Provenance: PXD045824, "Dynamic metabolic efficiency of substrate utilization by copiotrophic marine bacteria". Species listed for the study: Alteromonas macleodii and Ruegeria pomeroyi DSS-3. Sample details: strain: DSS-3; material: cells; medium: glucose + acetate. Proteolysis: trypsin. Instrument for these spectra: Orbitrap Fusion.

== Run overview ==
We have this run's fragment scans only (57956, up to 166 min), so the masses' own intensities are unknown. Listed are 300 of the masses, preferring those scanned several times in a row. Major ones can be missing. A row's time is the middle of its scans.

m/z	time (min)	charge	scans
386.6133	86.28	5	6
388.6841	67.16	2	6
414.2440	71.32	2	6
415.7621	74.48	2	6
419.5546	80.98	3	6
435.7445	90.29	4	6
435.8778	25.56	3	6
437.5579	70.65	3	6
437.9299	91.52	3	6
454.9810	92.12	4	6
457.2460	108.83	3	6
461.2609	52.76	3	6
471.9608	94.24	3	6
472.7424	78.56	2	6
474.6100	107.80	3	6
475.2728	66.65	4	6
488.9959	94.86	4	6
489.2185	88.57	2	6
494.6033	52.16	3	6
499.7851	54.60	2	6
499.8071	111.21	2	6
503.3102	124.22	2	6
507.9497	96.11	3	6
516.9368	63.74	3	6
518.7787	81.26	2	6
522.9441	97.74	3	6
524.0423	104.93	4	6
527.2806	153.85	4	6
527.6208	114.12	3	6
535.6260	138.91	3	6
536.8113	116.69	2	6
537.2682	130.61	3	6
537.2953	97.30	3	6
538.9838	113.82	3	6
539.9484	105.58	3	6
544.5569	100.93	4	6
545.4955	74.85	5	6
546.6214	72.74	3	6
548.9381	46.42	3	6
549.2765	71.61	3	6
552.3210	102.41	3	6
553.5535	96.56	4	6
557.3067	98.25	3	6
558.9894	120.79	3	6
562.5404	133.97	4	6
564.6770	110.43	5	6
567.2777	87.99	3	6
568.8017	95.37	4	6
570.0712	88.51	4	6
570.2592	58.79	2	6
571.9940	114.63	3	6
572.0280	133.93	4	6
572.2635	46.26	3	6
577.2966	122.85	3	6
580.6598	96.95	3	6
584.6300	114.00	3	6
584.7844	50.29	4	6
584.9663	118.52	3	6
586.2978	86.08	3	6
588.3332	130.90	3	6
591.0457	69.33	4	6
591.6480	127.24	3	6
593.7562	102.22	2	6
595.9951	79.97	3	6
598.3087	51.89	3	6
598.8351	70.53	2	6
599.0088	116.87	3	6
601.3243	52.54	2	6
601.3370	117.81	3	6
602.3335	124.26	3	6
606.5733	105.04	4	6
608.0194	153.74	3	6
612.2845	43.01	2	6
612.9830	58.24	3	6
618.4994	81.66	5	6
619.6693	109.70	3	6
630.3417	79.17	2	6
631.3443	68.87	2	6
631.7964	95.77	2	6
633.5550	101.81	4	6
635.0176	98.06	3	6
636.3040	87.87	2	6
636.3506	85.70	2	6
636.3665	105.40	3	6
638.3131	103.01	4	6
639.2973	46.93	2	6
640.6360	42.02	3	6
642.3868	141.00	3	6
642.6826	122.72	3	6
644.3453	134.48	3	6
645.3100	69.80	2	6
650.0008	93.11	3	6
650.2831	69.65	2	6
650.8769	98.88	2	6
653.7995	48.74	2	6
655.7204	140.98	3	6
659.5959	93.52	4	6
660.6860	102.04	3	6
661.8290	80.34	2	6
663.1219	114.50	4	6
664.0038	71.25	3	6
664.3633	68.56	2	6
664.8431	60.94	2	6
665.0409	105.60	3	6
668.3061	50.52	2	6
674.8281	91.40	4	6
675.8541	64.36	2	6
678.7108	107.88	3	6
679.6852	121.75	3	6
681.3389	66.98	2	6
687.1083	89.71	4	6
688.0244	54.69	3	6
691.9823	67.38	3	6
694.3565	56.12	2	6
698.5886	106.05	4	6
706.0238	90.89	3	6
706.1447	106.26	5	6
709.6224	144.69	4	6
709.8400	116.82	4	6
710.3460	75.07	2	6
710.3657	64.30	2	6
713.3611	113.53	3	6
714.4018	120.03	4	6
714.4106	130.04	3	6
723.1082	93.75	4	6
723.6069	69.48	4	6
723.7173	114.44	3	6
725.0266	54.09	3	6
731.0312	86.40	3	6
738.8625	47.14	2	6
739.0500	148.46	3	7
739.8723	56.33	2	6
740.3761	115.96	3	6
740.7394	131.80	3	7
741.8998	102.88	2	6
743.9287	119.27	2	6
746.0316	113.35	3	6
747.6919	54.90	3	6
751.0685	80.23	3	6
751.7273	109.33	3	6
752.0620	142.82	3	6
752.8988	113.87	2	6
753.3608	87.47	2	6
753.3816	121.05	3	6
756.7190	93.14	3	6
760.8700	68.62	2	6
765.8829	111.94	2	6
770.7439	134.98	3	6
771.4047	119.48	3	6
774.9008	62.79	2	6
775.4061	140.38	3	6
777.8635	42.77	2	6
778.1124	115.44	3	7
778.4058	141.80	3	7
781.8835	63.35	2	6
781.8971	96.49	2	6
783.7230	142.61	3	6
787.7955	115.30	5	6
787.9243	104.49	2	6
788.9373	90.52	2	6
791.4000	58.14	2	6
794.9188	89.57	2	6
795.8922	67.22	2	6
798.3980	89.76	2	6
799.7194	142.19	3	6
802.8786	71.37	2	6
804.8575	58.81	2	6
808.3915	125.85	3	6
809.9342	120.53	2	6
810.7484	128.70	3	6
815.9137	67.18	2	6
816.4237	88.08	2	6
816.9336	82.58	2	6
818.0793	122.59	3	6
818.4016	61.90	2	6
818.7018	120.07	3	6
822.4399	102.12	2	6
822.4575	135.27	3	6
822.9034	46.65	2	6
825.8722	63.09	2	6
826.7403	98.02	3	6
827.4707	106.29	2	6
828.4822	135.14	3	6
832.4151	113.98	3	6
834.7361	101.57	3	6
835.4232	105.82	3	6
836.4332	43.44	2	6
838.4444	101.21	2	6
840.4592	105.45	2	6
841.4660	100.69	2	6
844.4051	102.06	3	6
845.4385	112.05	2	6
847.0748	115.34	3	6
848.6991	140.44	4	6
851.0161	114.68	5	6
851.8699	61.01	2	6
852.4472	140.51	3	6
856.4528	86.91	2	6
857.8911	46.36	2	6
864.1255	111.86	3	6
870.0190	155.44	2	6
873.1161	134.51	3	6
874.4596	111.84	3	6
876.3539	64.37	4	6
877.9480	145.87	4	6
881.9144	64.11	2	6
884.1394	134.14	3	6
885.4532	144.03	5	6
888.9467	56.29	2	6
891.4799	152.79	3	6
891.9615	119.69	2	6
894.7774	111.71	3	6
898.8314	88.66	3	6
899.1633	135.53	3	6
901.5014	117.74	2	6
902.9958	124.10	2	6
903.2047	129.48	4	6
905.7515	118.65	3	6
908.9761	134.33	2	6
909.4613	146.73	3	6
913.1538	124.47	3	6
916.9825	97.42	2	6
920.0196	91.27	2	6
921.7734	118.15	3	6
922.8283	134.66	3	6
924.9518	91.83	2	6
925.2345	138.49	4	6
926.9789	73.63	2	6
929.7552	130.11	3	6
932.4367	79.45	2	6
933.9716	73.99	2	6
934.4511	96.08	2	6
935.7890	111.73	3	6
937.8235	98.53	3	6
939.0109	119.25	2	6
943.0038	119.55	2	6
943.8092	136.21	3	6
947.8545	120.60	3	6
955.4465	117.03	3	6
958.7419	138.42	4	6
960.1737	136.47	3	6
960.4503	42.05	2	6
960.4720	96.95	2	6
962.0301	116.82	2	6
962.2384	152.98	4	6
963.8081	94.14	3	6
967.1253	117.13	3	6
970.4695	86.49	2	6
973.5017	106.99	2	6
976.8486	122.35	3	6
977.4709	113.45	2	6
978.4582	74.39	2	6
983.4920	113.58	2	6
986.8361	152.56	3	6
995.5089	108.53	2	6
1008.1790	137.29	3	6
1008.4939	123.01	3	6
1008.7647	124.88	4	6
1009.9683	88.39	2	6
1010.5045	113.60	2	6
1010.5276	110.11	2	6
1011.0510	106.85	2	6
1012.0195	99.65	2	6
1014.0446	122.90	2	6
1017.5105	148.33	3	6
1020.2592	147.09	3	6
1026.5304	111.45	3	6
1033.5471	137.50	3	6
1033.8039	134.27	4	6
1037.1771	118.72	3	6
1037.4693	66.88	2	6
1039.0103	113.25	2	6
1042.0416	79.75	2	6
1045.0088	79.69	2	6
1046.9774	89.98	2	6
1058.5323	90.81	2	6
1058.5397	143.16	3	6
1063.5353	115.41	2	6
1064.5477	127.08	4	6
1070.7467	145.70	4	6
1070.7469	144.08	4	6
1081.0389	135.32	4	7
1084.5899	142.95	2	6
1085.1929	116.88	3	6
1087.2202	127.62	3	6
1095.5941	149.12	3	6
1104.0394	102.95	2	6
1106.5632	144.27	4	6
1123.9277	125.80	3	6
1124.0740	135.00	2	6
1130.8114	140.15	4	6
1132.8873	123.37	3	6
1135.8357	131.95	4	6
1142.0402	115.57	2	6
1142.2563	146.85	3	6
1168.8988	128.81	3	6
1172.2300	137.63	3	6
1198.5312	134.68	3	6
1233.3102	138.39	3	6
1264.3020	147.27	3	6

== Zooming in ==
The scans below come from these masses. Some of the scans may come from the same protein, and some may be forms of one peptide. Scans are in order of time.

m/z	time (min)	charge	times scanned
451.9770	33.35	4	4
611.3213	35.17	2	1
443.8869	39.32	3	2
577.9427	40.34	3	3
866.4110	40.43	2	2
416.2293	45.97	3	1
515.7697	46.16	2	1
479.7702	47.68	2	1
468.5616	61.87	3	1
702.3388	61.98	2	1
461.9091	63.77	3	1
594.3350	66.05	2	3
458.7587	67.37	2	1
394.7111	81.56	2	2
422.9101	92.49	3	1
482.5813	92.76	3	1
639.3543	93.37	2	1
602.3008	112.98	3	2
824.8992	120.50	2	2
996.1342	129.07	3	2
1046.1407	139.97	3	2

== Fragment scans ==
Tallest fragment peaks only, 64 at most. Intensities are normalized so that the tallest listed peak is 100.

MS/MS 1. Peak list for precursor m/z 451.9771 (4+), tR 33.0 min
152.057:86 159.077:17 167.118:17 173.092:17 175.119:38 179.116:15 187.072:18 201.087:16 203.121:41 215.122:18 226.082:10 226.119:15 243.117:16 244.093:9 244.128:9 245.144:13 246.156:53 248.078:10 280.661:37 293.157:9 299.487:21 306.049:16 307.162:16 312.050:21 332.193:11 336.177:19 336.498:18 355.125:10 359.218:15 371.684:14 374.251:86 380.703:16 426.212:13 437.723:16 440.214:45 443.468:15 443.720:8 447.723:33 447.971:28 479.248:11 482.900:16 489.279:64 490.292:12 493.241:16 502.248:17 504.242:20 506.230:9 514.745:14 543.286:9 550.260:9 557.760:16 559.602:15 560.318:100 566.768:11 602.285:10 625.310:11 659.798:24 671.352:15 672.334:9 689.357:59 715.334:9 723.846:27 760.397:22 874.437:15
Suggested sequence: GLVGEDMLLAMDDAAKR
Certainty: likely, 65%
Competing matches: n/a
From: Heparinase II/III-like C-terminal domain-containing protein (SPO3375, Q5LN37), if the peptide is right
Peak identities: 175.119 (y1) | 179.116 (y3-NH3++) | 280.661 (y5++) | 374.251 (y3) | 437.723 (y16++++) | 447.723 (precursor-NH3++++) | 447.971 (precursor-NH3++++ 13C) | 543.286 (y5-NH3) | 560.318 (y5) | 874.437 (y16++)

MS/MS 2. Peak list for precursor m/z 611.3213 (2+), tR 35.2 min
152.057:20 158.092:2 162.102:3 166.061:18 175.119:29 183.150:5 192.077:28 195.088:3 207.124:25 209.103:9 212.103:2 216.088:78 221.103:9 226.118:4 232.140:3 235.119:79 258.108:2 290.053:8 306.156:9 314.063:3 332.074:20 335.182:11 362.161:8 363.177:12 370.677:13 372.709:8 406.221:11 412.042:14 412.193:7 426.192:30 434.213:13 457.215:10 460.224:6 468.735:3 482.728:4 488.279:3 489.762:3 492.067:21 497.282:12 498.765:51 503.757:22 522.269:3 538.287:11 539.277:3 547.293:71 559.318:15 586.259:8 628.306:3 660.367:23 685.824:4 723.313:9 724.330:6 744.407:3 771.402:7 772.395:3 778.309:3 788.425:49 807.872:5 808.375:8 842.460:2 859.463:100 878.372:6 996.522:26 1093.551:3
Suggested sequence: GAPHAQTAAIER
Certainty: confident, 99%
Competing matches: n/a
From: Heparinase II/III-like C-terminal domain-containing protein (SPO3375, Q5LN37)
Peak identities: 158.092 (y1-NH3) | 175.119 (y1) | 207.124 (internal PH-CO) | 209.103 (internal HA) | 226.118 (b3) | 235.119 (internal PH) | 306.156 (internal APH) | 335.182 (a4) | 363.177 (b4) | 406.221 (a5) | 434.213 (b5) | 488.279 (y4) | 489.762 (y9-H2O++) | 498.765 (y9++) | 538.287 (y10-H2O++) | 547.293 (y10++) | 559.318 (y5) | 660.367 (y6) | 771.402 (y7-NH3) | 788.425 (y7) | 859.463 (y8) | 996.522 (y9)

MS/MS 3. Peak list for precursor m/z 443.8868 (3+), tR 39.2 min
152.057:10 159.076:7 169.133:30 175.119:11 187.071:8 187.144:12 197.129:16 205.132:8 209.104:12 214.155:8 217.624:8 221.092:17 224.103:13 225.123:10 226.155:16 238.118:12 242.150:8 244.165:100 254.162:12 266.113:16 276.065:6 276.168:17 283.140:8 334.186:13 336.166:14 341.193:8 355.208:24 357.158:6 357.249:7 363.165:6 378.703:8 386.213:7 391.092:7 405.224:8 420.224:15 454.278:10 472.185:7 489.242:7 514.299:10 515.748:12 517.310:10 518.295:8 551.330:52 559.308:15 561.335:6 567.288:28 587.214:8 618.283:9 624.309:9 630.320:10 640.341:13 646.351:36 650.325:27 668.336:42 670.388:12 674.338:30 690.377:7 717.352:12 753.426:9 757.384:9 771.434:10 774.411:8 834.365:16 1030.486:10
Suggested sequence: NGKPVC[+57.0215]DDSLPK
Certainty: confident, 99%
Competing matches: n/a
From: Lipoprotein, putative (SPOA0005, Q5LLK4)
Peak identities: 226.155 (y2-H2O) | 244.165 (y2) | 283.140 (b3-NH3) | 357.158 (internal PVC[+57.0215]) | 357.249 (y3) | 391.092 (internal C[+57.0215]DD) | 472.185 (internal PVC[+57.0215]D) | 515.748 (y9++) | 559.308 (y5) | 587.214 (internal PVC[+57.0215]DD) | 674.338 (y6) | 834.365 (y7) | 1030.486 (y9)
Probably mixed in: RPSPETIPVHAK, charge 3, m/z 444.59; its peaks: 254.162 (b2) | 341.193 (b3) | 355.208 (y3) | 454.278 (y4) | 551.330 (y5) | 567.288 (b5) | 668.336 (b6)

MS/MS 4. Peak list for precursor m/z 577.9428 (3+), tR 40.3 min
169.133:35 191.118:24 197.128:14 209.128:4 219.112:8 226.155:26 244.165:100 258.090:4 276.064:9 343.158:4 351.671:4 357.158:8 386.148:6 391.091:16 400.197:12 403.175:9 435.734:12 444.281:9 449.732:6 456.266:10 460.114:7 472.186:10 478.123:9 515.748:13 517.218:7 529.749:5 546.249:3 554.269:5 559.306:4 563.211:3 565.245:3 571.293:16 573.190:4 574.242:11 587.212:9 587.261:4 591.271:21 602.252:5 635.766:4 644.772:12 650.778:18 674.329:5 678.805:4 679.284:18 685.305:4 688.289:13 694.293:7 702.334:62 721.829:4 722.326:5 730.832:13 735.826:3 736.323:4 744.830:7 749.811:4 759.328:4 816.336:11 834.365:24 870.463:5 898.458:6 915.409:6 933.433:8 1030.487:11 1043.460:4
Relative to scan 3, the neutral mass is about 402.17 Da heavier. Recurring here: that scan's y2, y5, y6, y7, y9 and y9++.
Suggested sequence: MDRNGKPVC[+57.0215]DDSLPK
Certainty: confident, 99%
Competing matches: n/a
From: Lipoprotein, putative (SPOA0005, Q5LLK4)
Peak identities: 169.133 (internal PV-CO) | 197.128 (internal PV) | 226.155 (y2-H2O) | 244.165 (y2) | 276.064 (internal C[+57.0215]D) | 343.158 (b6-NH3++) | 351.671 (b6++) | 357.158 (internal PVC[+57.0215]) | 386.148 (b3-NH3) | 391.091 (internal C[+57.0215]DD) | 400.197 (b7++) | 403.175 (b3) | 444.281 (y4) | 449.732 (b8++) | 456.266 (internal RNGK) | 472.186 (internal PVC[+57.0215]D) | 478.123 (internal C[+57.0215]DDS) | 515.748 (y9++) | 517.218 (b4) | 529.749 (b9++) | 559.306 (y5) | 574.242 (b5) | 587.212 (internal PVC[+57.0215]DD) | 587.261 (b10++) | 635.766 (b11-H2O++) | 644.772 (b11++) | 674.329 (y6) | 679.284 (b12-H2O++) | 685.305 (b6-NH3) | 688.289 (b12++) | 702.334 (b6) | 735.826 (b13-H2O++) | 736.323 (b13-NH3++) | 744.830 (b13++) | 834.365 (y7) | 870.463 (a8) | 898.458 (b8) | 933.433 (y8) | 1030.487 (y9)

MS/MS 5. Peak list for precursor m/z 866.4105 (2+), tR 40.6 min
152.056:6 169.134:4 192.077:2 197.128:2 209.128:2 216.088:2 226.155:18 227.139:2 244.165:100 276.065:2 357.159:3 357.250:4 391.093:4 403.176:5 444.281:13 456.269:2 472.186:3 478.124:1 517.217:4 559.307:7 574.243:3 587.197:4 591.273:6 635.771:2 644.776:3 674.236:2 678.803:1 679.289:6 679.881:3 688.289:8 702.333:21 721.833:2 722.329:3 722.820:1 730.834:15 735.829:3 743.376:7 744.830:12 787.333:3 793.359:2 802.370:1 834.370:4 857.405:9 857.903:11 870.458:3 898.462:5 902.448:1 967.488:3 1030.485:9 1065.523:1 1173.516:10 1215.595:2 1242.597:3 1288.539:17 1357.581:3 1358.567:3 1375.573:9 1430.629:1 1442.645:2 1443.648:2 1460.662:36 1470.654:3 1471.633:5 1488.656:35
The same neutral mass as scan 4, in a different charge state and at about the same time. Recurring here: scan 4's b11++, b12++, b13++, y2, y4, y5, y7 and y9.
Suggested sequence: MDRNGKPVC[+57.0215]DDSLPK
Certainty: confident, 99%
Competing matches: n/a
From: Lipoprotein, putative (SPOA0005, Q5LLK4)
Peak identities: 169.134 (internal PV-CO) | 197.128 (internal PV) | 226.155 (y2-H2O) | 227.139 (y2-NH3) | 244.165 (y2) | 276.065 (internal C[+57.0215]D) | 357.159 (internal PVC[+57.0215]) | 357.250 (y3) | 391.093 (internal C[+57.0215]DD) | 403.176 (b3) | 444.281 (y4) | 456.269 (internal RNGK) | 472.186 (internal PVC[+57.0215]D) | 478.124 (internal C[+57.0215]DDS) | 517.217 (b4) | 559.307 (y5) | 574.243 (b5) | 635.771 (b11-H2O++) | 644.776 (b11++) | 679.289 (b12-H2O++) | 688.289 (b12++) | 702.333 (b6) | 735.829 (b13-H2O++) | 743.376 (y13++) | 744.830 (b13++) | 793.359 (b14++) | 834.370 (y7) | 857.405 (precursor-H2O++) | 857.903 (precursor-NH3++) | 870.458 (a8) | 898.462 (b8) | 1030.485 (y9) | 1173.516 (b10) | 1215.595 (y11) | 1288.539 (b11) | 1375.573 (b12) | 1460.662 (a13) | 1470.654 (b13-H2O) | 1471.633 (b13-NH3) | 1488.656 (b13)

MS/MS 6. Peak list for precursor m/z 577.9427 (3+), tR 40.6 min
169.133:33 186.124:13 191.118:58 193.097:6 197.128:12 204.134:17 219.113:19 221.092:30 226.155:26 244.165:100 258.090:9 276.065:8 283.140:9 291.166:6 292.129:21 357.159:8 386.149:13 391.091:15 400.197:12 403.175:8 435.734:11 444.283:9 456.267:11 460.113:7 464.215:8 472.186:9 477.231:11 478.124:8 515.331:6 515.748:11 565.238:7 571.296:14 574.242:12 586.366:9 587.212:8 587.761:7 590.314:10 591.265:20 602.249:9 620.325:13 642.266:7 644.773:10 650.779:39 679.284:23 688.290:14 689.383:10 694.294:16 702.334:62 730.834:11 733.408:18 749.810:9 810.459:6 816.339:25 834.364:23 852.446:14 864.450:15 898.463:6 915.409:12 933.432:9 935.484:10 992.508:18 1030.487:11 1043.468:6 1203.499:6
The same neutral mass as scan 5, at another charge and at about the same time. The peaks in common include that scan's b6, b8, b11++, b12++, y2, y4, y7 and y9.
Suggested sequence: MDRNGKPVC[+57.0215]DDSLPK
Certainty: confident, 99%
Competing matches: n/a
From: Lipoprotein, putative (SPOA0005, Q5LLK4)
Peak identities: 226.155 (y2-H2O) | 244.165 (y2) | 357.159 (internal PVC[+57.0215]) | 386.149 (b3-NH3) | 391.091 (internal C[+57.0215]DD) | 400.197 (b7++) | 403.175 (b3) | 444.283 (y4) | 456.267 (internal RNGK) | 472.186 (internal PVC[+57.0215]D) | 478.124 (internal C[+57.0215]DDS) | 515.748 (y9++) | 574.242 (b5) | 587.212 (internal PVC[+57.0215]DD) | 644.773 (b11++) | 679.284 (b12-H2O++) | 688.290 (b12++) | 702.334 (b6) | 834.364 (y7) | 898.463 (b8) | 933.432 (y8) | 1030.487 (y9)
Probably mixed in: AFESPC[+57.0215]QVHNNC[+57.0215]SGK, charge 3, m/z 578.92; its peaks: 204.134 (y2) | 219.113 (b2) | 291.166 (y3) | 565.238 (y5) | 816.339 (y7) | 915.409 (y8) | 1043.468 (y9) | 1203.499 (y10)

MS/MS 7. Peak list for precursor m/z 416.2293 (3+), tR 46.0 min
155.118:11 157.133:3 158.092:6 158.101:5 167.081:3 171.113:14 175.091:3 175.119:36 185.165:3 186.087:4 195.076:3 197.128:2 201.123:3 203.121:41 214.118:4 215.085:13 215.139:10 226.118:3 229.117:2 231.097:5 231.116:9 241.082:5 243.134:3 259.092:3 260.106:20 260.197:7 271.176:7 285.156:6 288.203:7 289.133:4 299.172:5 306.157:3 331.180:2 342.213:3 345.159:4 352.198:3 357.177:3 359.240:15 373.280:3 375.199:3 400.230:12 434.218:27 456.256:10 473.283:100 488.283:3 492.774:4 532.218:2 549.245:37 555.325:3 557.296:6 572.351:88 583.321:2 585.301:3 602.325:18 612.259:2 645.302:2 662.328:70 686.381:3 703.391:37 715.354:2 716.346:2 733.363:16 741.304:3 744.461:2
Suggested sequence: none found

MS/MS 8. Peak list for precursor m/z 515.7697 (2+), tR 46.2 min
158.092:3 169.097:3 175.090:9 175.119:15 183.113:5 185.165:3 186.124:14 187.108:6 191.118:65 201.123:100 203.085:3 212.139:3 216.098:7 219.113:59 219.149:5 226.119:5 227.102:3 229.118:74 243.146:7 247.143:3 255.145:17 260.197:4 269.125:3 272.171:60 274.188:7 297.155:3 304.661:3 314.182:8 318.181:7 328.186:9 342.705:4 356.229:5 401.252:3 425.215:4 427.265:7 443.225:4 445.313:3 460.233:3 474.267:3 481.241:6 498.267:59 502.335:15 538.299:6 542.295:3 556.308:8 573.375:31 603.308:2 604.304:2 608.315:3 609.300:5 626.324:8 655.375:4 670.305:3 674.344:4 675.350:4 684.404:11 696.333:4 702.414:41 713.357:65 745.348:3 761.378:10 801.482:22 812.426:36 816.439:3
Suggested sequence: AFVSQPEPR
Certainty: confident, 99%
Competing matches: n/a
From: Heparinase II/III-like C-terminal domain-containing protein (SPO3375, Q5LN37)
Peak identities: 158.092 (y1-NH3) | 169.097 (internal VS-H2O) | 175.119 (y1) | 187.108 (internal VS) | 191.118 (a2) | 216.098 (internal SQ) | 219.113 (b2) | 219.149 (internal FV-CO) | 226.119 (internal QP) | 227.102 (internal PE) | 247.143 (internal FV) | 255.145 (y2-NH3) | 272.171 (y2) | 304.661 (y5-H2O++) | 318.181 (b3) | 481.241 (y4-NH3) | 498.267 (y4) | 608.315 (y5-H2O) | 609.300 (y5-NH3) | 626.324 (y5) | 696.333 (y6-NH3) | 713.357 (y6) | 812.426 (y7)
Probably mixed in: DLVEAGGKIK, charge 2, m/z 515.30; its peaks: 229.118 (b2) | 260.197 (y2) | 328.186 (b3) | 445.313 (y4) | 502.335 (y5) | 573.375 (y6) | 702.414 (y7) | 801.482 (y8)

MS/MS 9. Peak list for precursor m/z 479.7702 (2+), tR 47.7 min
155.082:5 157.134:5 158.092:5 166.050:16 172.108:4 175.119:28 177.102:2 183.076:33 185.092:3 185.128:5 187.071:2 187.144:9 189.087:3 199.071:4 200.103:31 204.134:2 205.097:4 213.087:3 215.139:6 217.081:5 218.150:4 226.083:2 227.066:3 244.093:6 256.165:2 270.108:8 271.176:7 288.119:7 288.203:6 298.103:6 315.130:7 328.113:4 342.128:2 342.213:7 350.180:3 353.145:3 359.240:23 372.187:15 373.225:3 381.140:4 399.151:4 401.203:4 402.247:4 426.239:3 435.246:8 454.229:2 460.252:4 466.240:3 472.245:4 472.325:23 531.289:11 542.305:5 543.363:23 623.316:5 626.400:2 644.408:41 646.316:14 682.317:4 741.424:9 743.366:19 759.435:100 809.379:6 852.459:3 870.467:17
Suggested sequence: AQDTAIAIR
Certainty: confident, 99%
Competing matches: n/a
From: Heparinase II/III-like C-terminal domain-containing protein (SPO3375, Q5LN37)
Peak identities: 157.134 (internal AI-CO) | 158.092 (y1-NH3) | 172.108 (a2) | 175.119 (y1) | 183.076 (b2-NH3) | 185.128 (internal AI) | 189.087 (internal DT-CO) | 199.071 (internal DT-H2O) | 200.103 (b2) | 217.081 (internal DT) | 244.093 (internal QD) | 256.165 (internal AIA) | 270.108 (internal DTA-H2O) | 271.176 (y2-NH3) | 288.119 (internal DTA) | 288.203 (y2) | 298.103 (b3-NH3) | 315.130 (b3) | 342.213 (y3-NH3) | 359.240 (y3) | 399.151 (b4-NH3) | 401.203 (internal DTAI) | 435.246 (y8-H2O++) | 472.325 (y4) | 543.363 (y5) | 626.400 (y6-H2O) | 644.408 (y6) | 741.424 (y7-H2O) | 759.435 (y7) | 870.467 (y8-NH3)
Probably mixed in: ITPDELNR, charge 2, m/z 479.25; its peaks: 215.139 (b2) | 402.247 (y3) | 531.289 (y4) | 646.316 (y5) | 743.366 (y6)

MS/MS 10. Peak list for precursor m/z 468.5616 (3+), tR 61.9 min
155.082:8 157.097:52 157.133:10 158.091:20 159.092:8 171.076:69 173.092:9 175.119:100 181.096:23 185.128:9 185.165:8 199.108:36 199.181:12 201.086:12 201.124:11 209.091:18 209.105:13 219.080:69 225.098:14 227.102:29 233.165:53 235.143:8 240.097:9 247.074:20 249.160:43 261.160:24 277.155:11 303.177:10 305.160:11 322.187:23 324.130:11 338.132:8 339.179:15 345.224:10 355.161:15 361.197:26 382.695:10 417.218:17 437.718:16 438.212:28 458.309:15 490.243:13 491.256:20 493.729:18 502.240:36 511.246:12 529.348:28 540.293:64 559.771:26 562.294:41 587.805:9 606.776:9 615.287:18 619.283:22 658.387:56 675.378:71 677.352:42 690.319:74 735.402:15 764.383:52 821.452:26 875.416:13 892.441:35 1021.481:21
Suggested sequence: GVEPEQSHAFFR
Certainty: confident, 99%
Competing matches: n/a
From: Heparinase II/III-like C-terminal domain-containing protein (SPO3375, Q5LN37)
Peak identities: 157.097 (b2) | 158.091 (y1-NH3) | 175.119 (y1) | 305.160 (y2-NH3) | 322.187 (y2) | 339.179 (y5++) | 355.161 (internal PEQ) | 382.695 (y6++) | 437.718 (y7-H2O++) | 438.212 (y7-NH3++) | 502.240 (y8-H2O++) | 511.246 (y8++) | 540.293 (y4) | 559.771 (y9++) | 615.287 (b11++) | 677.352 (y5) | 764.383 (y6) | 875.416 (y7-NH3) | 892.441 (y7) | 1021.481 (y8)

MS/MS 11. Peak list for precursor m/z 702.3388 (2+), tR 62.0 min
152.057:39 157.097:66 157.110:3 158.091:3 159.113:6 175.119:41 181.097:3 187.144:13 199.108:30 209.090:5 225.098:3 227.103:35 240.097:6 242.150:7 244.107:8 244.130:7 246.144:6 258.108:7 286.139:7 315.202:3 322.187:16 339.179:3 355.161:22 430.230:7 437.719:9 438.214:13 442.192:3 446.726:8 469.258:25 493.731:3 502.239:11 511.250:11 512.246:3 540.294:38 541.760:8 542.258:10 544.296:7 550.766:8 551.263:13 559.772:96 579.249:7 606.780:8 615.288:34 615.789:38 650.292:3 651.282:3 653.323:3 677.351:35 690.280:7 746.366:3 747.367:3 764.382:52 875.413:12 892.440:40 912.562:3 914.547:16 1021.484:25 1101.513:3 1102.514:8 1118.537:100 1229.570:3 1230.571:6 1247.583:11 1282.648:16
The same neutral mass as scan 10, in a different charge state and at about the same time. Shared peaks include scan 10's y2, y4, y5, y6, y7, y8, y8++ and y9++.
Suggested sequence: GVEPEQSHAFFR
Certainty: confident, 99%
Competing matches: n/a
From: Heparinase II/III-like C-terminal domain-containing protein (SPO3375, Q5LN37)
Peak identities: 157.097 (b2) | 157.110 (y1-H2O) | 158.091 (y1-NH3) | 175.119 (y1) | 199.108 (internal EP-CO) | 209.090 (internal EP-H2O) | 225.098 (internal SH) | 227.103 (internal EP) | 240.097 (internal EQ-H2O) | 258.108 (internal EQ) | 286.139 (b3) | 322.187 (y2) | 355.161 (internal PEQ) | 437.719 (y7-H2O++) | 438.214 (y7-NH3++) | 442.192 (internal PEQS) | 446.726 (y7++) | 469.258 (y3) | 502.239 (y8-H2O++) | 511.250 (y8++) | 540.294 (y4) | 550.766 (y9-H2O++) | 551.263 (y9-NH3++) | 559.772 (y9++) | 579.249 (internal PEQSH) | 615.288 (b11++) | 615.789 (b11++ 13C) | 650.292 (internal PEQSHA) | 677.351 (y5) | 746.366 (y6-H2O) | 764.382 (y6) | 875.413 (y7-NH3) | 892.440 (y7) | 1021.484 (y8) | 1101.513 (y9-NH3) | 1118.537 (y9) | 1229.570 (b11) | 1247.583 (y10)

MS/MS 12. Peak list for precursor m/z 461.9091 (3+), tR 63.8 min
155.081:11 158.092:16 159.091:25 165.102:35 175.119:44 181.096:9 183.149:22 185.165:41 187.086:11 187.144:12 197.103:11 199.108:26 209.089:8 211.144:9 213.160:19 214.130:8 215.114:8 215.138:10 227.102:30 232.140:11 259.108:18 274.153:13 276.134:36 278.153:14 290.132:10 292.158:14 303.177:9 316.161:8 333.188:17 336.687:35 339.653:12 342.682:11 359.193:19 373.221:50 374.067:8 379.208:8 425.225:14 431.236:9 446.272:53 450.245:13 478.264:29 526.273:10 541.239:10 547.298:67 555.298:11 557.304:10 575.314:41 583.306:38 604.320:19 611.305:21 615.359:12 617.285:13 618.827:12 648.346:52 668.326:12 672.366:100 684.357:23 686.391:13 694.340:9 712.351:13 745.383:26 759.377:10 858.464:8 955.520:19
Suggested sequence: GRGPGWTPELTGR
Certainty: confident, 99%
Competing matches: n/a
From: Heparinase II/III-like C-terminal domain-containing protein (SPO3375, Q5LN37)
Peak identities: 158.092 (y1-NH3) | 159.091 (W immonium) | 175.119 (y1) | 197.103 (b2-NH3) | 214.130 (b2) | 215.114 (y2-NH3) | 232.140 (y2) | 316.161 (y3-NH3) | 333.188 (y3) | 336.687 (y6++) | 425.225 (b5) | 446.272 (y4) | 526.273 (b10++) | 557.304 (y5-H2O) | 575.314 (y5) | 583.306 (a6) | 611.305 (b6) | 672.366 (y6) | 684.357 (a7) | 694.340 (b7-H2O) | 712.351 (b7)
Probably mixed in: IVLTPIKEDPTR, charge 3, m/z 461.27; its peaks: 213.160 (b2) | 373.221 (y3) | 617.285 (y5) | 745.383 (y6) | 858.464 (y7) | 955.520 (y8)

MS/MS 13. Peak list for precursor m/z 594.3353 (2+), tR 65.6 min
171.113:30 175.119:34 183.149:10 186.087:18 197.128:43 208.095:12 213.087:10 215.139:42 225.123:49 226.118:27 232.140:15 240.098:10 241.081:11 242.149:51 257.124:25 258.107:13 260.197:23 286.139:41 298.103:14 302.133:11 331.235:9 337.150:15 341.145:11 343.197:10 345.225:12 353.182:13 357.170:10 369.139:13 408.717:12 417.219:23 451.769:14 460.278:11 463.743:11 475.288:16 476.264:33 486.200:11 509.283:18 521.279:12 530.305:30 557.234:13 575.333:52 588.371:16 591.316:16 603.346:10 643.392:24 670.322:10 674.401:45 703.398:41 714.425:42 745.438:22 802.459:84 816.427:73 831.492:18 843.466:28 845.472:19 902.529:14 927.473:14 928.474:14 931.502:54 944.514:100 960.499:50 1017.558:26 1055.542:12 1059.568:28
Suggested sequence: GIDAKDLSQLK
Certainty: confident, 99%
Competing matches: n/a
From: Lipoprotein, putative (SPOA0005, Q5LLK4)
Peak identities: 171.113 (b2) | 260.197 (y2) | 286.139 (b3) | 343.197 (y6-H2O++) | 451.769 (y8++) | 475.288 (y4) | 509.283 (y9++) | 521.279 (b10++) | 588.371 (y5) | 703.398 (y6) | 831.492 (y7) | 902.529 (y8) | 928.474 (b9) | 1017.558 (y9)
Probably mixed in: AGQEGAVVMLGR, charge 2, m/z 594.31; its peaks: 175.119 (y1) | 232.140 (y2) | 257.124 (b3) | 345.225 (y3) | 476.264 (y4) | 575.333 (y5) | 674.401 (y6) | 745.438 (y7) | 802.459 (y8) | 931.502 (y9) | 1059.568 (y10)

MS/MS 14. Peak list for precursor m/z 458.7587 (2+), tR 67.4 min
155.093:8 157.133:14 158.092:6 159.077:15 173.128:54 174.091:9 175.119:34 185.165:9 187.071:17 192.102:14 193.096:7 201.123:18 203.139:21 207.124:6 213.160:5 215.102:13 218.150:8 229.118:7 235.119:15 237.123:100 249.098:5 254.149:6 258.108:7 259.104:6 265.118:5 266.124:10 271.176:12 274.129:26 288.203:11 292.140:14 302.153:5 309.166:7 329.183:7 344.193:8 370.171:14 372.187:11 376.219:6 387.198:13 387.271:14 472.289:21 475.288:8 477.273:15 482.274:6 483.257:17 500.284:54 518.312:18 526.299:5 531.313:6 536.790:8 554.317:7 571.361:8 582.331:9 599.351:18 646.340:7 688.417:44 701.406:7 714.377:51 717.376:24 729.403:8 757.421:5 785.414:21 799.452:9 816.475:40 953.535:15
Suggested sequence: KGSNIVDAI
Certainty: confident, 99%
Competing matches: n/a
From: Lipoprotein, putative (SPOA0005, Q5LLK4)
Peak identities: 203.139 (y2) | 259.104 (internal GSN) | 370.171 (b4-NH3) | 372.187 (internal GSNI) | 387.198 (b4) | 472.289 (a5) | 482.274 (b5-H2O) | 483.257 (b5-NH3) | 500.284 (b5) | 599.351 (b6) | 714.377 (b7) | 757.421 (a8) | 785.414 (b8)
Probably mixed in: TYGPHQGLMVIR, charge 3, m/z 457.91; its peaks: 175.119 (y1) | 265.118 (b2) | 288.203 (y2) | 387.271 (y3) | 518.312 (y4) | 688.417 (y6) | 816.475 (y7) | 953.535 (y8)

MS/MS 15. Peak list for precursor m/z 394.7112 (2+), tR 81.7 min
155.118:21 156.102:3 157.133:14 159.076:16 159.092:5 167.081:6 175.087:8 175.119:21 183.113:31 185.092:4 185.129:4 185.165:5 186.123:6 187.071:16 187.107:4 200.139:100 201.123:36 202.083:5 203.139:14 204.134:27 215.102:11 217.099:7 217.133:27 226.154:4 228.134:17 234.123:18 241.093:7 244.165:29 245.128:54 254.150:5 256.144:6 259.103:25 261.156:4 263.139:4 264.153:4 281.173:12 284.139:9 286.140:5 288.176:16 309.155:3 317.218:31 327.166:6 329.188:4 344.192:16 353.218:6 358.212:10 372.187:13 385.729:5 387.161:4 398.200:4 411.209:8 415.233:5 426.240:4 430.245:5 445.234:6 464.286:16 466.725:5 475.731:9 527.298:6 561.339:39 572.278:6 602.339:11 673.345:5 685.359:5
Against scan 14, the neutral mass is about 128.09 Da lighter. Recurring here: that scan's y2. Shifted by that mass: that scan's b4 to 259.103 (b3 here), b5 to 372.187 (b4 here).
Suggested sequence: GSNIVDAI
Certainty: probable, 90%
Competing matches: n/a
From: Lipoprotein, putative (SPOA0005, Q5LLK4)
Peak identities: 185.129 (y2-H2O) | 203.139 (y2) | 241.093 (b3-H2O) | 259.103 (b3) | 344.192 (a4) | 372.187 (b4)

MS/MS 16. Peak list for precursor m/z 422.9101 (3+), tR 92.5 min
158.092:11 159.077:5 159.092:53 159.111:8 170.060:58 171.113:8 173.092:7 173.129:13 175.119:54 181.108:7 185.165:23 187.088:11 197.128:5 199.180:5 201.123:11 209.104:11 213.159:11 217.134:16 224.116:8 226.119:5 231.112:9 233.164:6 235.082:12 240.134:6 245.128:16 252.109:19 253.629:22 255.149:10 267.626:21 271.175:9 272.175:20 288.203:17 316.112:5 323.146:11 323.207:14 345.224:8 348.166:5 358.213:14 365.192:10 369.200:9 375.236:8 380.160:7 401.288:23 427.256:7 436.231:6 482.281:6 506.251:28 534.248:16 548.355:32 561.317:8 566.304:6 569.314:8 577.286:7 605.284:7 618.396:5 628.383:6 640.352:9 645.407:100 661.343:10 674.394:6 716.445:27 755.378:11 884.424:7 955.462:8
Suggested sequence: WINHAPFLLR
Certainty: confident, 99%
Competing matches: n/a
From: Heparinase II/III-like C-terminal domain-containing protein (SPO3375, Q5LN37)
Peak identities: 158.092 (y1-NH3) | 159.092 (W immonium) | 175.119 (y1) | 181.108 (internal HA-CO) | 209.104 (internal HA) | 217.134 (internal PF-CO) | 224.116 (internal NH-CO) | 245.128 (internal PF) | 252.109 (internal NH) | 267.626 (b4-NH3++) | 271.175 (y2-NH3) | 272.175 (a2) | 288.203 (y2) | 323.146 (internal NHA) | 323.207 (y5++) | 358.213 (internal PFL) | 365.192 (internal INH) | 401.288 (y3) | 427.256 (y7++) | 436.231 (internal INHA) | 534.248 (b4-NH3) | 548.355 (y4) | 605.284 (b5-NH3) | 628.383 (y5-NH3) | 645.407 (y5) | 716.445 (y6)

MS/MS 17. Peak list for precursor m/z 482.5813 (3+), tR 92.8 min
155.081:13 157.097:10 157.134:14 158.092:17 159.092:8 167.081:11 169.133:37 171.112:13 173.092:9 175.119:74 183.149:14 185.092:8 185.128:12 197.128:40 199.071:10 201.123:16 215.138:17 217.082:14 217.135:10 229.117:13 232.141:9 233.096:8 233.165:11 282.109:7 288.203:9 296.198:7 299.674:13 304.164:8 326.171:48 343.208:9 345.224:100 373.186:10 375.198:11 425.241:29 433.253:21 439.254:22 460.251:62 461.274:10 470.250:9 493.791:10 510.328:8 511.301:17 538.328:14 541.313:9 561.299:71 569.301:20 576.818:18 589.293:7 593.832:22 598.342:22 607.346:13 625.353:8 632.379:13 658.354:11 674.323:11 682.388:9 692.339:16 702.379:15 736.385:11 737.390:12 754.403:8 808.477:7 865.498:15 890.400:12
Suggested sequence: VPVEISEMTDGIR
Certainty: confident, 99%
Competing matches: n/a
From: Heparinase II/III-like C-terminal domain-containing protein (SPO3375, Q5LN37)
Peak identities: 158.092 (y1-NH3) | 169.133 (a2) | 171.112 (internal GI) | 175.119 (y1) | 197.128 (b2) | 199.071 (internal SE-H2O) | 201.123 (internal IS) | 217.082 (internal SE) | 229.117 (internal VE) | 233.096 (internal MT) | 288.203 (y2) | 296.198 (b3) | 326.171 (internal PVE) | 345.224 (y3) | 425.241 (b4) | 439.254 (internal PVEI) | 460.251 (y4) | 510.328 (a5) | 538.328 (b5) | 561.299 (y5) | 607.346 (b6-H2O) | 625.353 (b6) | 674.323 (y6-H2O) | 692.339 (y6) | 736.385 (b7-H2O) | 754.403 (b7) | 890.400 (y8-H2O)

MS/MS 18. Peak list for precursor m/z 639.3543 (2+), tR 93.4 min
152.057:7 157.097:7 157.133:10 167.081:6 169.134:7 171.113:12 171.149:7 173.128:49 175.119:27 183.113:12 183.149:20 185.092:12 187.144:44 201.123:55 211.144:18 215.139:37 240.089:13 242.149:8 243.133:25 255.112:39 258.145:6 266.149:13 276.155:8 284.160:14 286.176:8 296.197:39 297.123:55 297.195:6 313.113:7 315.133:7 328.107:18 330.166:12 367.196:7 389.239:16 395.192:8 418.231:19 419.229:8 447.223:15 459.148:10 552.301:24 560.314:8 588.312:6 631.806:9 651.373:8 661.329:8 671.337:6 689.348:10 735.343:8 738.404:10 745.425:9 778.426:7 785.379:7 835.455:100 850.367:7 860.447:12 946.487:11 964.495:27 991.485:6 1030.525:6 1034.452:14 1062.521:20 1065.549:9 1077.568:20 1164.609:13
Suggested sequence: LSLEPSVYLEK
Certainty: confident, 99%
Competing matches: n/a
From: Heparinase II/III-like C-terminal domain-containing protein (SPO3375, Q5LN37)
Peak identities: 173.128 (a2) | 183.113 (b2-H2O) | 201.123 (b2) | 258.145 (y2-H2O) | 266.149 (internal PSV-H2O) | 276.155 (y2) | 284.160 (internal PSV) | 296.197 (b3-H2O) | 330.166 (internal SLE) | 389.239 (y3) | 418.231 (y7++) | 447.223 (internal PSVY) | 552.301 (y4) | 651.373 (y5) | 689.348 (internal PSVYLE) | 738.404 (y6) | 835.455 (y7) | 946.487 (y8-H2O) | 964.495 (y8) | 1164.609 (y10)
Probably mixed in: GGDTLPLINPSDGTEIC[+57.0215]R, charge 3, m/z 638.98; its peaks: 175.119 (y1) | 735.343 (y6) | 850.367 (y7) | 1034.452 (y9) | 1065.549 (b11)

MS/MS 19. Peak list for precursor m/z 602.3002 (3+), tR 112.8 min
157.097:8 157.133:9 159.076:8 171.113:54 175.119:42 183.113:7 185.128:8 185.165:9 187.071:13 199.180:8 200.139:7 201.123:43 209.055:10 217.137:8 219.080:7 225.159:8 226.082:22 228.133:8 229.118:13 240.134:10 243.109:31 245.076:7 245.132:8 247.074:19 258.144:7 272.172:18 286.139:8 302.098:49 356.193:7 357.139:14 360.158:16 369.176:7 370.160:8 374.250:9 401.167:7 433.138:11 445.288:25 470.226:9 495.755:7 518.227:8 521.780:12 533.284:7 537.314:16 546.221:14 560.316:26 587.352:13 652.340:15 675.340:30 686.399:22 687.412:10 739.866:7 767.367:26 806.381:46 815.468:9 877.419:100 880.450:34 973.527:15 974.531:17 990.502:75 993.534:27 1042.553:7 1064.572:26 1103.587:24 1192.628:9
Suggested sequence: GLVGEDMLLAMDDAAKR
Certainty: confident, 99%
Competing matches: n/a
From: Heparinase II/III-like C-terminal domain-containing protein (SPO3375, Q5LN37)
Peak identities: 171.113 (b2) | 175.119 (y1) | 286.139 (internal VGE) | 302.098 (internal GED) | 360.158 (internal DML) | 374.250 (y3) | 401.167 (internal VGED) | 433.138 (internal GEDM) | 445.288 (y4) | 495.755 (y9++) | 560.316 (y5) | 675.340 (y6) | 806.381 (y7) | 877.419 (y8) | 990.502 (y9) | 1103.587 (y10)
Probably mixed in: NQLGSLQALLDDYKAR, charge 3, m/z 602.32; its peaks: 243.109 (b2) | 356.193 (b3) | 537.314 (y4) | 652.340 (y5) | 767.367 (y6) | 880.450 (y7) | 993.534 (y8) | 1064.572 (y9) | 1192.628 (y10)

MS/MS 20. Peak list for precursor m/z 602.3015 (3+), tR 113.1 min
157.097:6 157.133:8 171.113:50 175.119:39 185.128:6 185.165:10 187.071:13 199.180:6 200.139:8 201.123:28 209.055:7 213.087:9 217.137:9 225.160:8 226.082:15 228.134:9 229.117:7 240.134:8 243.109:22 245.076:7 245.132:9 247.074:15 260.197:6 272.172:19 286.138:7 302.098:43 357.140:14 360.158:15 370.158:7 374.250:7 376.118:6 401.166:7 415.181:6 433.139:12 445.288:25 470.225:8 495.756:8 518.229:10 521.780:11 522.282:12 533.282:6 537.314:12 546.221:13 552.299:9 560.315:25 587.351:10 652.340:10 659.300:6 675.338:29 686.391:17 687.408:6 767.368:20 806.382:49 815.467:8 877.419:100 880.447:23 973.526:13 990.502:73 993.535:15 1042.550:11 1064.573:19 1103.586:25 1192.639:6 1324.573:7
The same precursor as scan 19 and at about the same time. Shared peaks include scan 19's y4, y5, y6, y7, y8, y9, y9++ and y10.
Suggested sequence: GLVGEDMLLAMDDAAKR
Certainty: confident, 99%
Competing matches: n/a
From: Heparinase II/III-like C-terminal domain-containing protein (SPO3375, Q5LN37)
Peak identities: 157.097 (internal VG) | 157.133 (internal LA-CO) | 171.113 (b2) | 175.119 (y1) | 185.128 (internal LA) | 187.071 (internal GE) | 200.139 (internal AK) | 217.137 (internal ML-CO) | 245.076 (internal ED) | 245.132 (internal ML) | 247.074 (internal DM) | 286.138 (internal VGE) | 302.098 (internal GED) | 360.158 (internal DML) | 374.250 (y3) | 376.118 (internal EDM) | 401.166 (internal VGED) | 433.139 (internal GEDM) | 445.288 (y4) | 495.756 (y9++) | 552.299 (y10++) | 560.315 (y5) | 675.338 (y6) | 806.382 (y7) | 877.419 (y8) | 990.502 (y9) | 1103.586 (y10)
Probably mixed in: NQLGSLQALLDDYKAR, charge 3, m/z 602.32; its peaks: 243.109 (b2) | 537.314 (y4) | 652.340 (y5) | 767.368 (y6) | 880.447 (y7) | 993.535 (y8) | 1064.573 (y9) | 1192.639 (y10)

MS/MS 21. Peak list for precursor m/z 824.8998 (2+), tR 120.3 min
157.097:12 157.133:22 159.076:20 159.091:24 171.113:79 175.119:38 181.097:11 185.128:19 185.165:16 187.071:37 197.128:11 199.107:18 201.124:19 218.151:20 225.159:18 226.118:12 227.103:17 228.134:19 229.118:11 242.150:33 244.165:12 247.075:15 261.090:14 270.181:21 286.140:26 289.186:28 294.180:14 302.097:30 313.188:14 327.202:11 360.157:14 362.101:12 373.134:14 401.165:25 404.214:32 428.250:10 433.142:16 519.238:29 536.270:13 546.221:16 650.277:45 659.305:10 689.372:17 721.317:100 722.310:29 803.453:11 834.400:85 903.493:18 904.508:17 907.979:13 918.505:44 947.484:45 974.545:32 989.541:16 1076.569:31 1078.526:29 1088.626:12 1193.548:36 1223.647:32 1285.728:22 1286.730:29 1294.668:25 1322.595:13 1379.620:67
Compared with scan 19, the neutral mass is about 156.09 Da lighter. Recurring here: that scan's b2. Shifted by that mass: scan 19's y3 to 218.151 (y2 here), y4 to 289.186 (y3 here), y5 to 404.214 (y4 here), y6 to 519.238 (y5 here), y7 to 650.277 (y6 here).
Suggested sequence: GLVGEDMLLAMDDAAK
Certainty: confident, 99%
Competing matches: n/a
From: Heparinase II/III-like C-terminal domain-containing protein (SPO3375, Q5LN37)
Peak identities: 157.097 (internal VG) | 157.133 (internal LA-CO) | 159.076 (internal GE-CO) | 171.113 (b2) | 185.128 (internal LA) | 187.071 (internal GE) | 201.124 (y2-NH3) | 218.151 (y2) | 247.075 (internal DM) | 270.181 (b3) | 286.140 (internal VGE) | 289.186 (y3) | 302.097 (internal GED) | 327.202 (b4) | 360.157 (internal DML) | 362.101 (internal MDD) | 373.134 (internal DDAA) | 401.165 (internal VGED) | 404.214 (y4) | 433.142 (internal GEDM) | 519.238 (y5) | 650.277 (y6) | 721.317 (y7) | 834.400 (y8) | 947.484 (y9) | 1078.526 (y10) | 1193.548 (y11) | 1322.595 (y12) | 1379.620 (y13)

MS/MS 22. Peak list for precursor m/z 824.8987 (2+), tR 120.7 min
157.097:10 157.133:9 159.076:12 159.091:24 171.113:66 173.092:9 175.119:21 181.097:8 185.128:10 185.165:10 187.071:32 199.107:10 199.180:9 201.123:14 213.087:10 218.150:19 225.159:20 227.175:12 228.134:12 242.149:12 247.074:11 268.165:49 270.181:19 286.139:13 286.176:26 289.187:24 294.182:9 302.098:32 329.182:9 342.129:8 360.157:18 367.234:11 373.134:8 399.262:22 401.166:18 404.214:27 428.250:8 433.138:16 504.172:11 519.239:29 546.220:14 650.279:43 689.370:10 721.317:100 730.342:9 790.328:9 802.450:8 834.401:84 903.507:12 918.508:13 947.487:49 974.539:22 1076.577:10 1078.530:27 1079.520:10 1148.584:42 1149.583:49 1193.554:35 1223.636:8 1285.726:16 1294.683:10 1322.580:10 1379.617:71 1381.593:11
The same precursor as scan 21 and at about the same time. Recurring here: that scan's y5, y6, y7, y8, y9, y10, y11 and y13.
Suggested sequence: GLVGEDMLLAMDDAAK
Certainty: confident, 99%
Competing matches: n/a
From: Heparinase II/III-like C-terminal domain-containing protein (SPO3375, Q5LN37)
Peak identities: 157.097 (internal VG) | 157.133 (internal LA-CO) | 159.076 (internal GE-CO) | 171.113 (b2) | 185.128 (internal LA) | 187.071 (internal GE) | 199.180 (internal LL-CO) | 201.123 (y2-NH3) | 218.150 (y2) | 227.175 (internal LL) | 247.074 (internal DM) | 270.181 (b3) | 286.139 (internal VGE) | 289.187 (y3) | 302.098 (internal GED) | 360.157 (internal DML) | 373.134 (internal DDAA) | 401.166 (internal VGED) | 404.214 (y4) | 433.138 (internal GEDM) | 519.239 (y5) | 650.279 (y6) | 721.317 (y7) | 834.401 (y8) | 947.487 (y9) | 1078.530 (y10) | 1193.554 (y11) | 1379.617 (y13)

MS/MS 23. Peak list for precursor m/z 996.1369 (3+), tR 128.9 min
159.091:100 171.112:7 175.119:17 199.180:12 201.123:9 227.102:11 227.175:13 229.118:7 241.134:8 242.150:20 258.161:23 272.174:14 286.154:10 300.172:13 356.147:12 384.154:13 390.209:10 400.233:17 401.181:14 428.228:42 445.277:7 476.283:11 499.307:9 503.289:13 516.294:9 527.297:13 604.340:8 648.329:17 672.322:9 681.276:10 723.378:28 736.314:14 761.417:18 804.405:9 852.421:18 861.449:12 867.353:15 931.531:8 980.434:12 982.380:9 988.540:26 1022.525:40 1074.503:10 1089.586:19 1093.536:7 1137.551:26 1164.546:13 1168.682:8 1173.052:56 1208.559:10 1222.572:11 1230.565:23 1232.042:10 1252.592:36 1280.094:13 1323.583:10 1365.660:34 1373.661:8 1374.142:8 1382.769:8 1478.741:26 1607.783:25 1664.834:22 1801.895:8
Suggested sequence: AGIWVDPTGC[+57.0215]QHWIIDDGLEGYLSQR
Certainty: probable, 90%
Competing matches: n/a
From: Lipoprotein, putative (SPOA0005, Q5LLK4)
Peak identities: 159.091 (W immonium) | 171.112 (internal GI) | 175.119 (y1) | 199.180 (internal II-CO) | 201.123 (internal LS) | 227.175 (internal II) | 229.118 (internal ID) | 242.150 (b3) | 272.174 (internal IW-CO) | 286.154 (y2-NH3) | 300.172 (internal IW) | 390.209 (y3) | 400.233 (a4) | 401.181 (internal WVD) | 428.228 (b4) | 503.289 (y4) | 527.297 (b5) | 681.276 (internal PTGC[+57.0215]QH) | 723.378 (y6) | 852.421 (y7) | 1022.525 (y9) | 1137.551 (y10) | 1164.546 (y20-NH3++) | 1173.052 (y20++) | 1230.565 (y21++) | 1280.094 (y22++) | 1365.660 (y12) | 1478.741 (y13) | 1664.834 (y14) | 1801.895 (y15)

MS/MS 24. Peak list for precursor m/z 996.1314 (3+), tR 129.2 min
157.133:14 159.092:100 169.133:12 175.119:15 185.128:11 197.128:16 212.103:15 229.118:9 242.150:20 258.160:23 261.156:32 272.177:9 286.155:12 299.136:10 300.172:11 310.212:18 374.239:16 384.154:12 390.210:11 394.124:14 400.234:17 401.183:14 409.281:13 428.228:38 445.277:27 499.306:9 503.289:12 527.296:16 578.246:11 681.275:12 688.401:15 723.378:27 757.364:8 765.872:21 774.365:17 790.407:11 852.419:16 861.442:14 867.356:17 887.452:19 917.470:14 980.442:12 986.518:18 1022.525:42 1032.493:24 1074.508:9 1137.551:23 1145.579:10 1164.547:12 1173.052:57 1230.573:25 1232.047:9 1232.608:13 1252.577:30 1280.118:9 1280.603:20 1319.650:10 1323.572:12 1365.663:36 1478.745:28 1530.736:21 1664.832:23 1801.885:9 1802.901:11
The same precursor as scan 23 and at about the same time. Shared peaks include scan 23's y9, y10, y12, y13, y14, y15, y20++ and y21++.
Suggested sequence: AGIWVDPTGC[+57.0215]QHWIIDDGLEGYLSQR
Certainty: probable, 90%
Competing matches: n/a
From: Lipoprotein, putative (SPOA0005, Q5LLK4)
Peak identities: 159.092 (W immonium) | 175.119 (y1) | 229.118 (internal ID) | 242.150 (b3) | 258.160 (internal WV-CO) | 272.177 (internal IW-CO) | 286.155 (internal WV) | 300.172 (internal IW) | 390.210 (y3) | 400.234 (a4) | 401.183 (internal WVD) | 428.228 (b4) | 503.289 (y4) | 527.296 (b5) | 681.275 (internal PTGC[+57.0215]QH) | 723.378 (y6) | 852.419 (y7) | 1022.525 (y9) | 1137.551 (y10) | 1164.547 (y20-NH3++) | 1173.052 (y20++) | 1230.573 (y21++) | 1252.577 (y11) | 1365.663 (y12) | 1478.745 (y13) | 1664.832 (y14) | 1801.885 (y15) | 1802.901 (y15 13C)

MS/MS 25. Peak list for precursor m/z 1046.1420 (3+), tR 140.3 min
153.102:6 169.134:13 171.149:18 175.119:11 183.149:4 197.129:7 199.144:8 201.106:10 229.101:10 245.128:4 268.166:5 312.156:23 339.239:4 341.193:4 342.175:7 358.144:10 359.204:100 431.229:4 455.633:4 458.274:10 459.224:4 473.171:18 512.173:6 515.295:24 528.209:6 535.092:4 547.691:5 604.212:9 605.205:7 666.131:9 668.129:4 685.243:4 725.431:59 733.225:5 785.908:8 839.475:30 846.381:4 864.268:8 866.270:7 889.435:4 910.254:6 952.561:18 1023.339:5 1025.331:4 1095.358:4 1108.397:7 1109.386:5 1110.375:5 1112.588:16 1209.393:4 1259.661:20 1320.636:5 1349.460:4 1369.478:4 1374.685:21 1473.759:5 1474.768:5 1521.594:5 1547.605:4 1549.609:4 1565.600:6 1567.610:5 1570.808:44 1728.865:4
Suggested sequence: none found

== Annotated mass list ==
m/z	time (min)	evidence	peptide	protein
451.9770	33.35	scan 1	GLVGEDMLLAMDDAAKR (uncertain)	Heparinase II/III-like C-terminal domain-containing protein (Q5LN37), if the peptide is right
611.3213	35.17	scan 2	GAPHAQTAAIER	Heparinase II/III-like C-terminal domain-containing protein (Q5LN37)
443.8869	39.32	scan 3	NGKPVC[+57.0215]DDSLPK	Lipoprotein, putative (Q5LLK4)
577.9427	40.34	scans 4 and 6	MDRNGKPVC[+57.0215]DDSLPK	Lipoprotein, putative (Q5LLK4)
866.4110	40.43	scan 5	MDRNGKPVC[+57.0215]DDSLPK	Lipoprotein, putative (Q5LLK4)
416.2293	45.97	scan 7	unknown	-
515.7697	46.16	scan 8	AFVSQPEPR	Heparinase II/III-like C-terminal domain-containing protein (Q5LN37)
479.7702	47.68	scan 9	AQDTAIAIR	Heparinase II/III-like C-terminal domain-containing protein (Q5LN37)
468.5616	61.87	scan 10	GVEPEQSHAFFR	Heparinase II/III-like C-terminal domain-containing protein (Q5LN37)
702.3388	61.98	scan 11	GVEPEQSHAFFR	Heparinase II/III-like C-terminal domain-containing protein (Q5LN37)
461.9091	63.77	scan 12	GRGPGWTPELTGR	Heparinase II/III-like C-terminal domain-containing protein (Q5LN37)
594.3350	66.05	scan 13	GIDAKDLSQLK	Lipoprotein, putative (Q5LLK4)
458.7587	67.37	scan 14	KGSNIVDAI	Lipoprotein, putative (Q5LLK4)
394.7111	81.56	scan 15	GSNIVDAI	Lipoprotein, putative (Q5LLK4)
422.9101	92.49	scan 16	WINHAPFLLR	Heparinase II/III-like C-terminal domain-containing protein (Q5LN37)
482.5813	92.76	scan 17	VPVEISEMTDGIR	Heparinase II/III-like C-terminal domain-containing protein (Q5LN37)
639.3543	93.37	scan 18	LSLEPSVYLEK	Heparinase II/III-like C-terminal domain-containing protein (Q5LN37)
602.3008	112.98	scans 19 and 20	GLVGEDMLLAMDDAAKR	Heparinase II/III-like C-terminal domain-containing protein (Q5LN37)
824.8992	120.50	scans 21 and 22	GLVGEDMLLAMDDAAK	Heparinase II/III-like C-terminal domain-containing protein (Q5LN37)
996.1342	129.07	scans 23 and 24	AGIWVDPTGC[+57.0215]QHWIIDDGLEGYLSQR	Lipoprotein, putative (Q5LLK4)
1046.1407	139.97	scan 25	unknown	-

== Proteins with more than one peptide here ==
- Scans 2, 8, 9, 10, 11, 12, 16, 17, 18, 19, 20, 21 and 22: 10 peptides of Heparinase II/III-like C-terminal domain-containing protein (SPO3375, Q5LN37). These scans cover residues 25-33, 112-124, 129-150, 242-253, 401-413, 441-457, 514-524 and 555-563 of its 573 residues. Scan 1 may belong here too.
- Scans 3, 4, 5, 6, 13, 14, 15, 23 and 24: 6 peptides of Lipoprotein, putative (SPOA0005, Q5LLK4). These scans cover residues 29-80 and 89-97 of its 97 residues.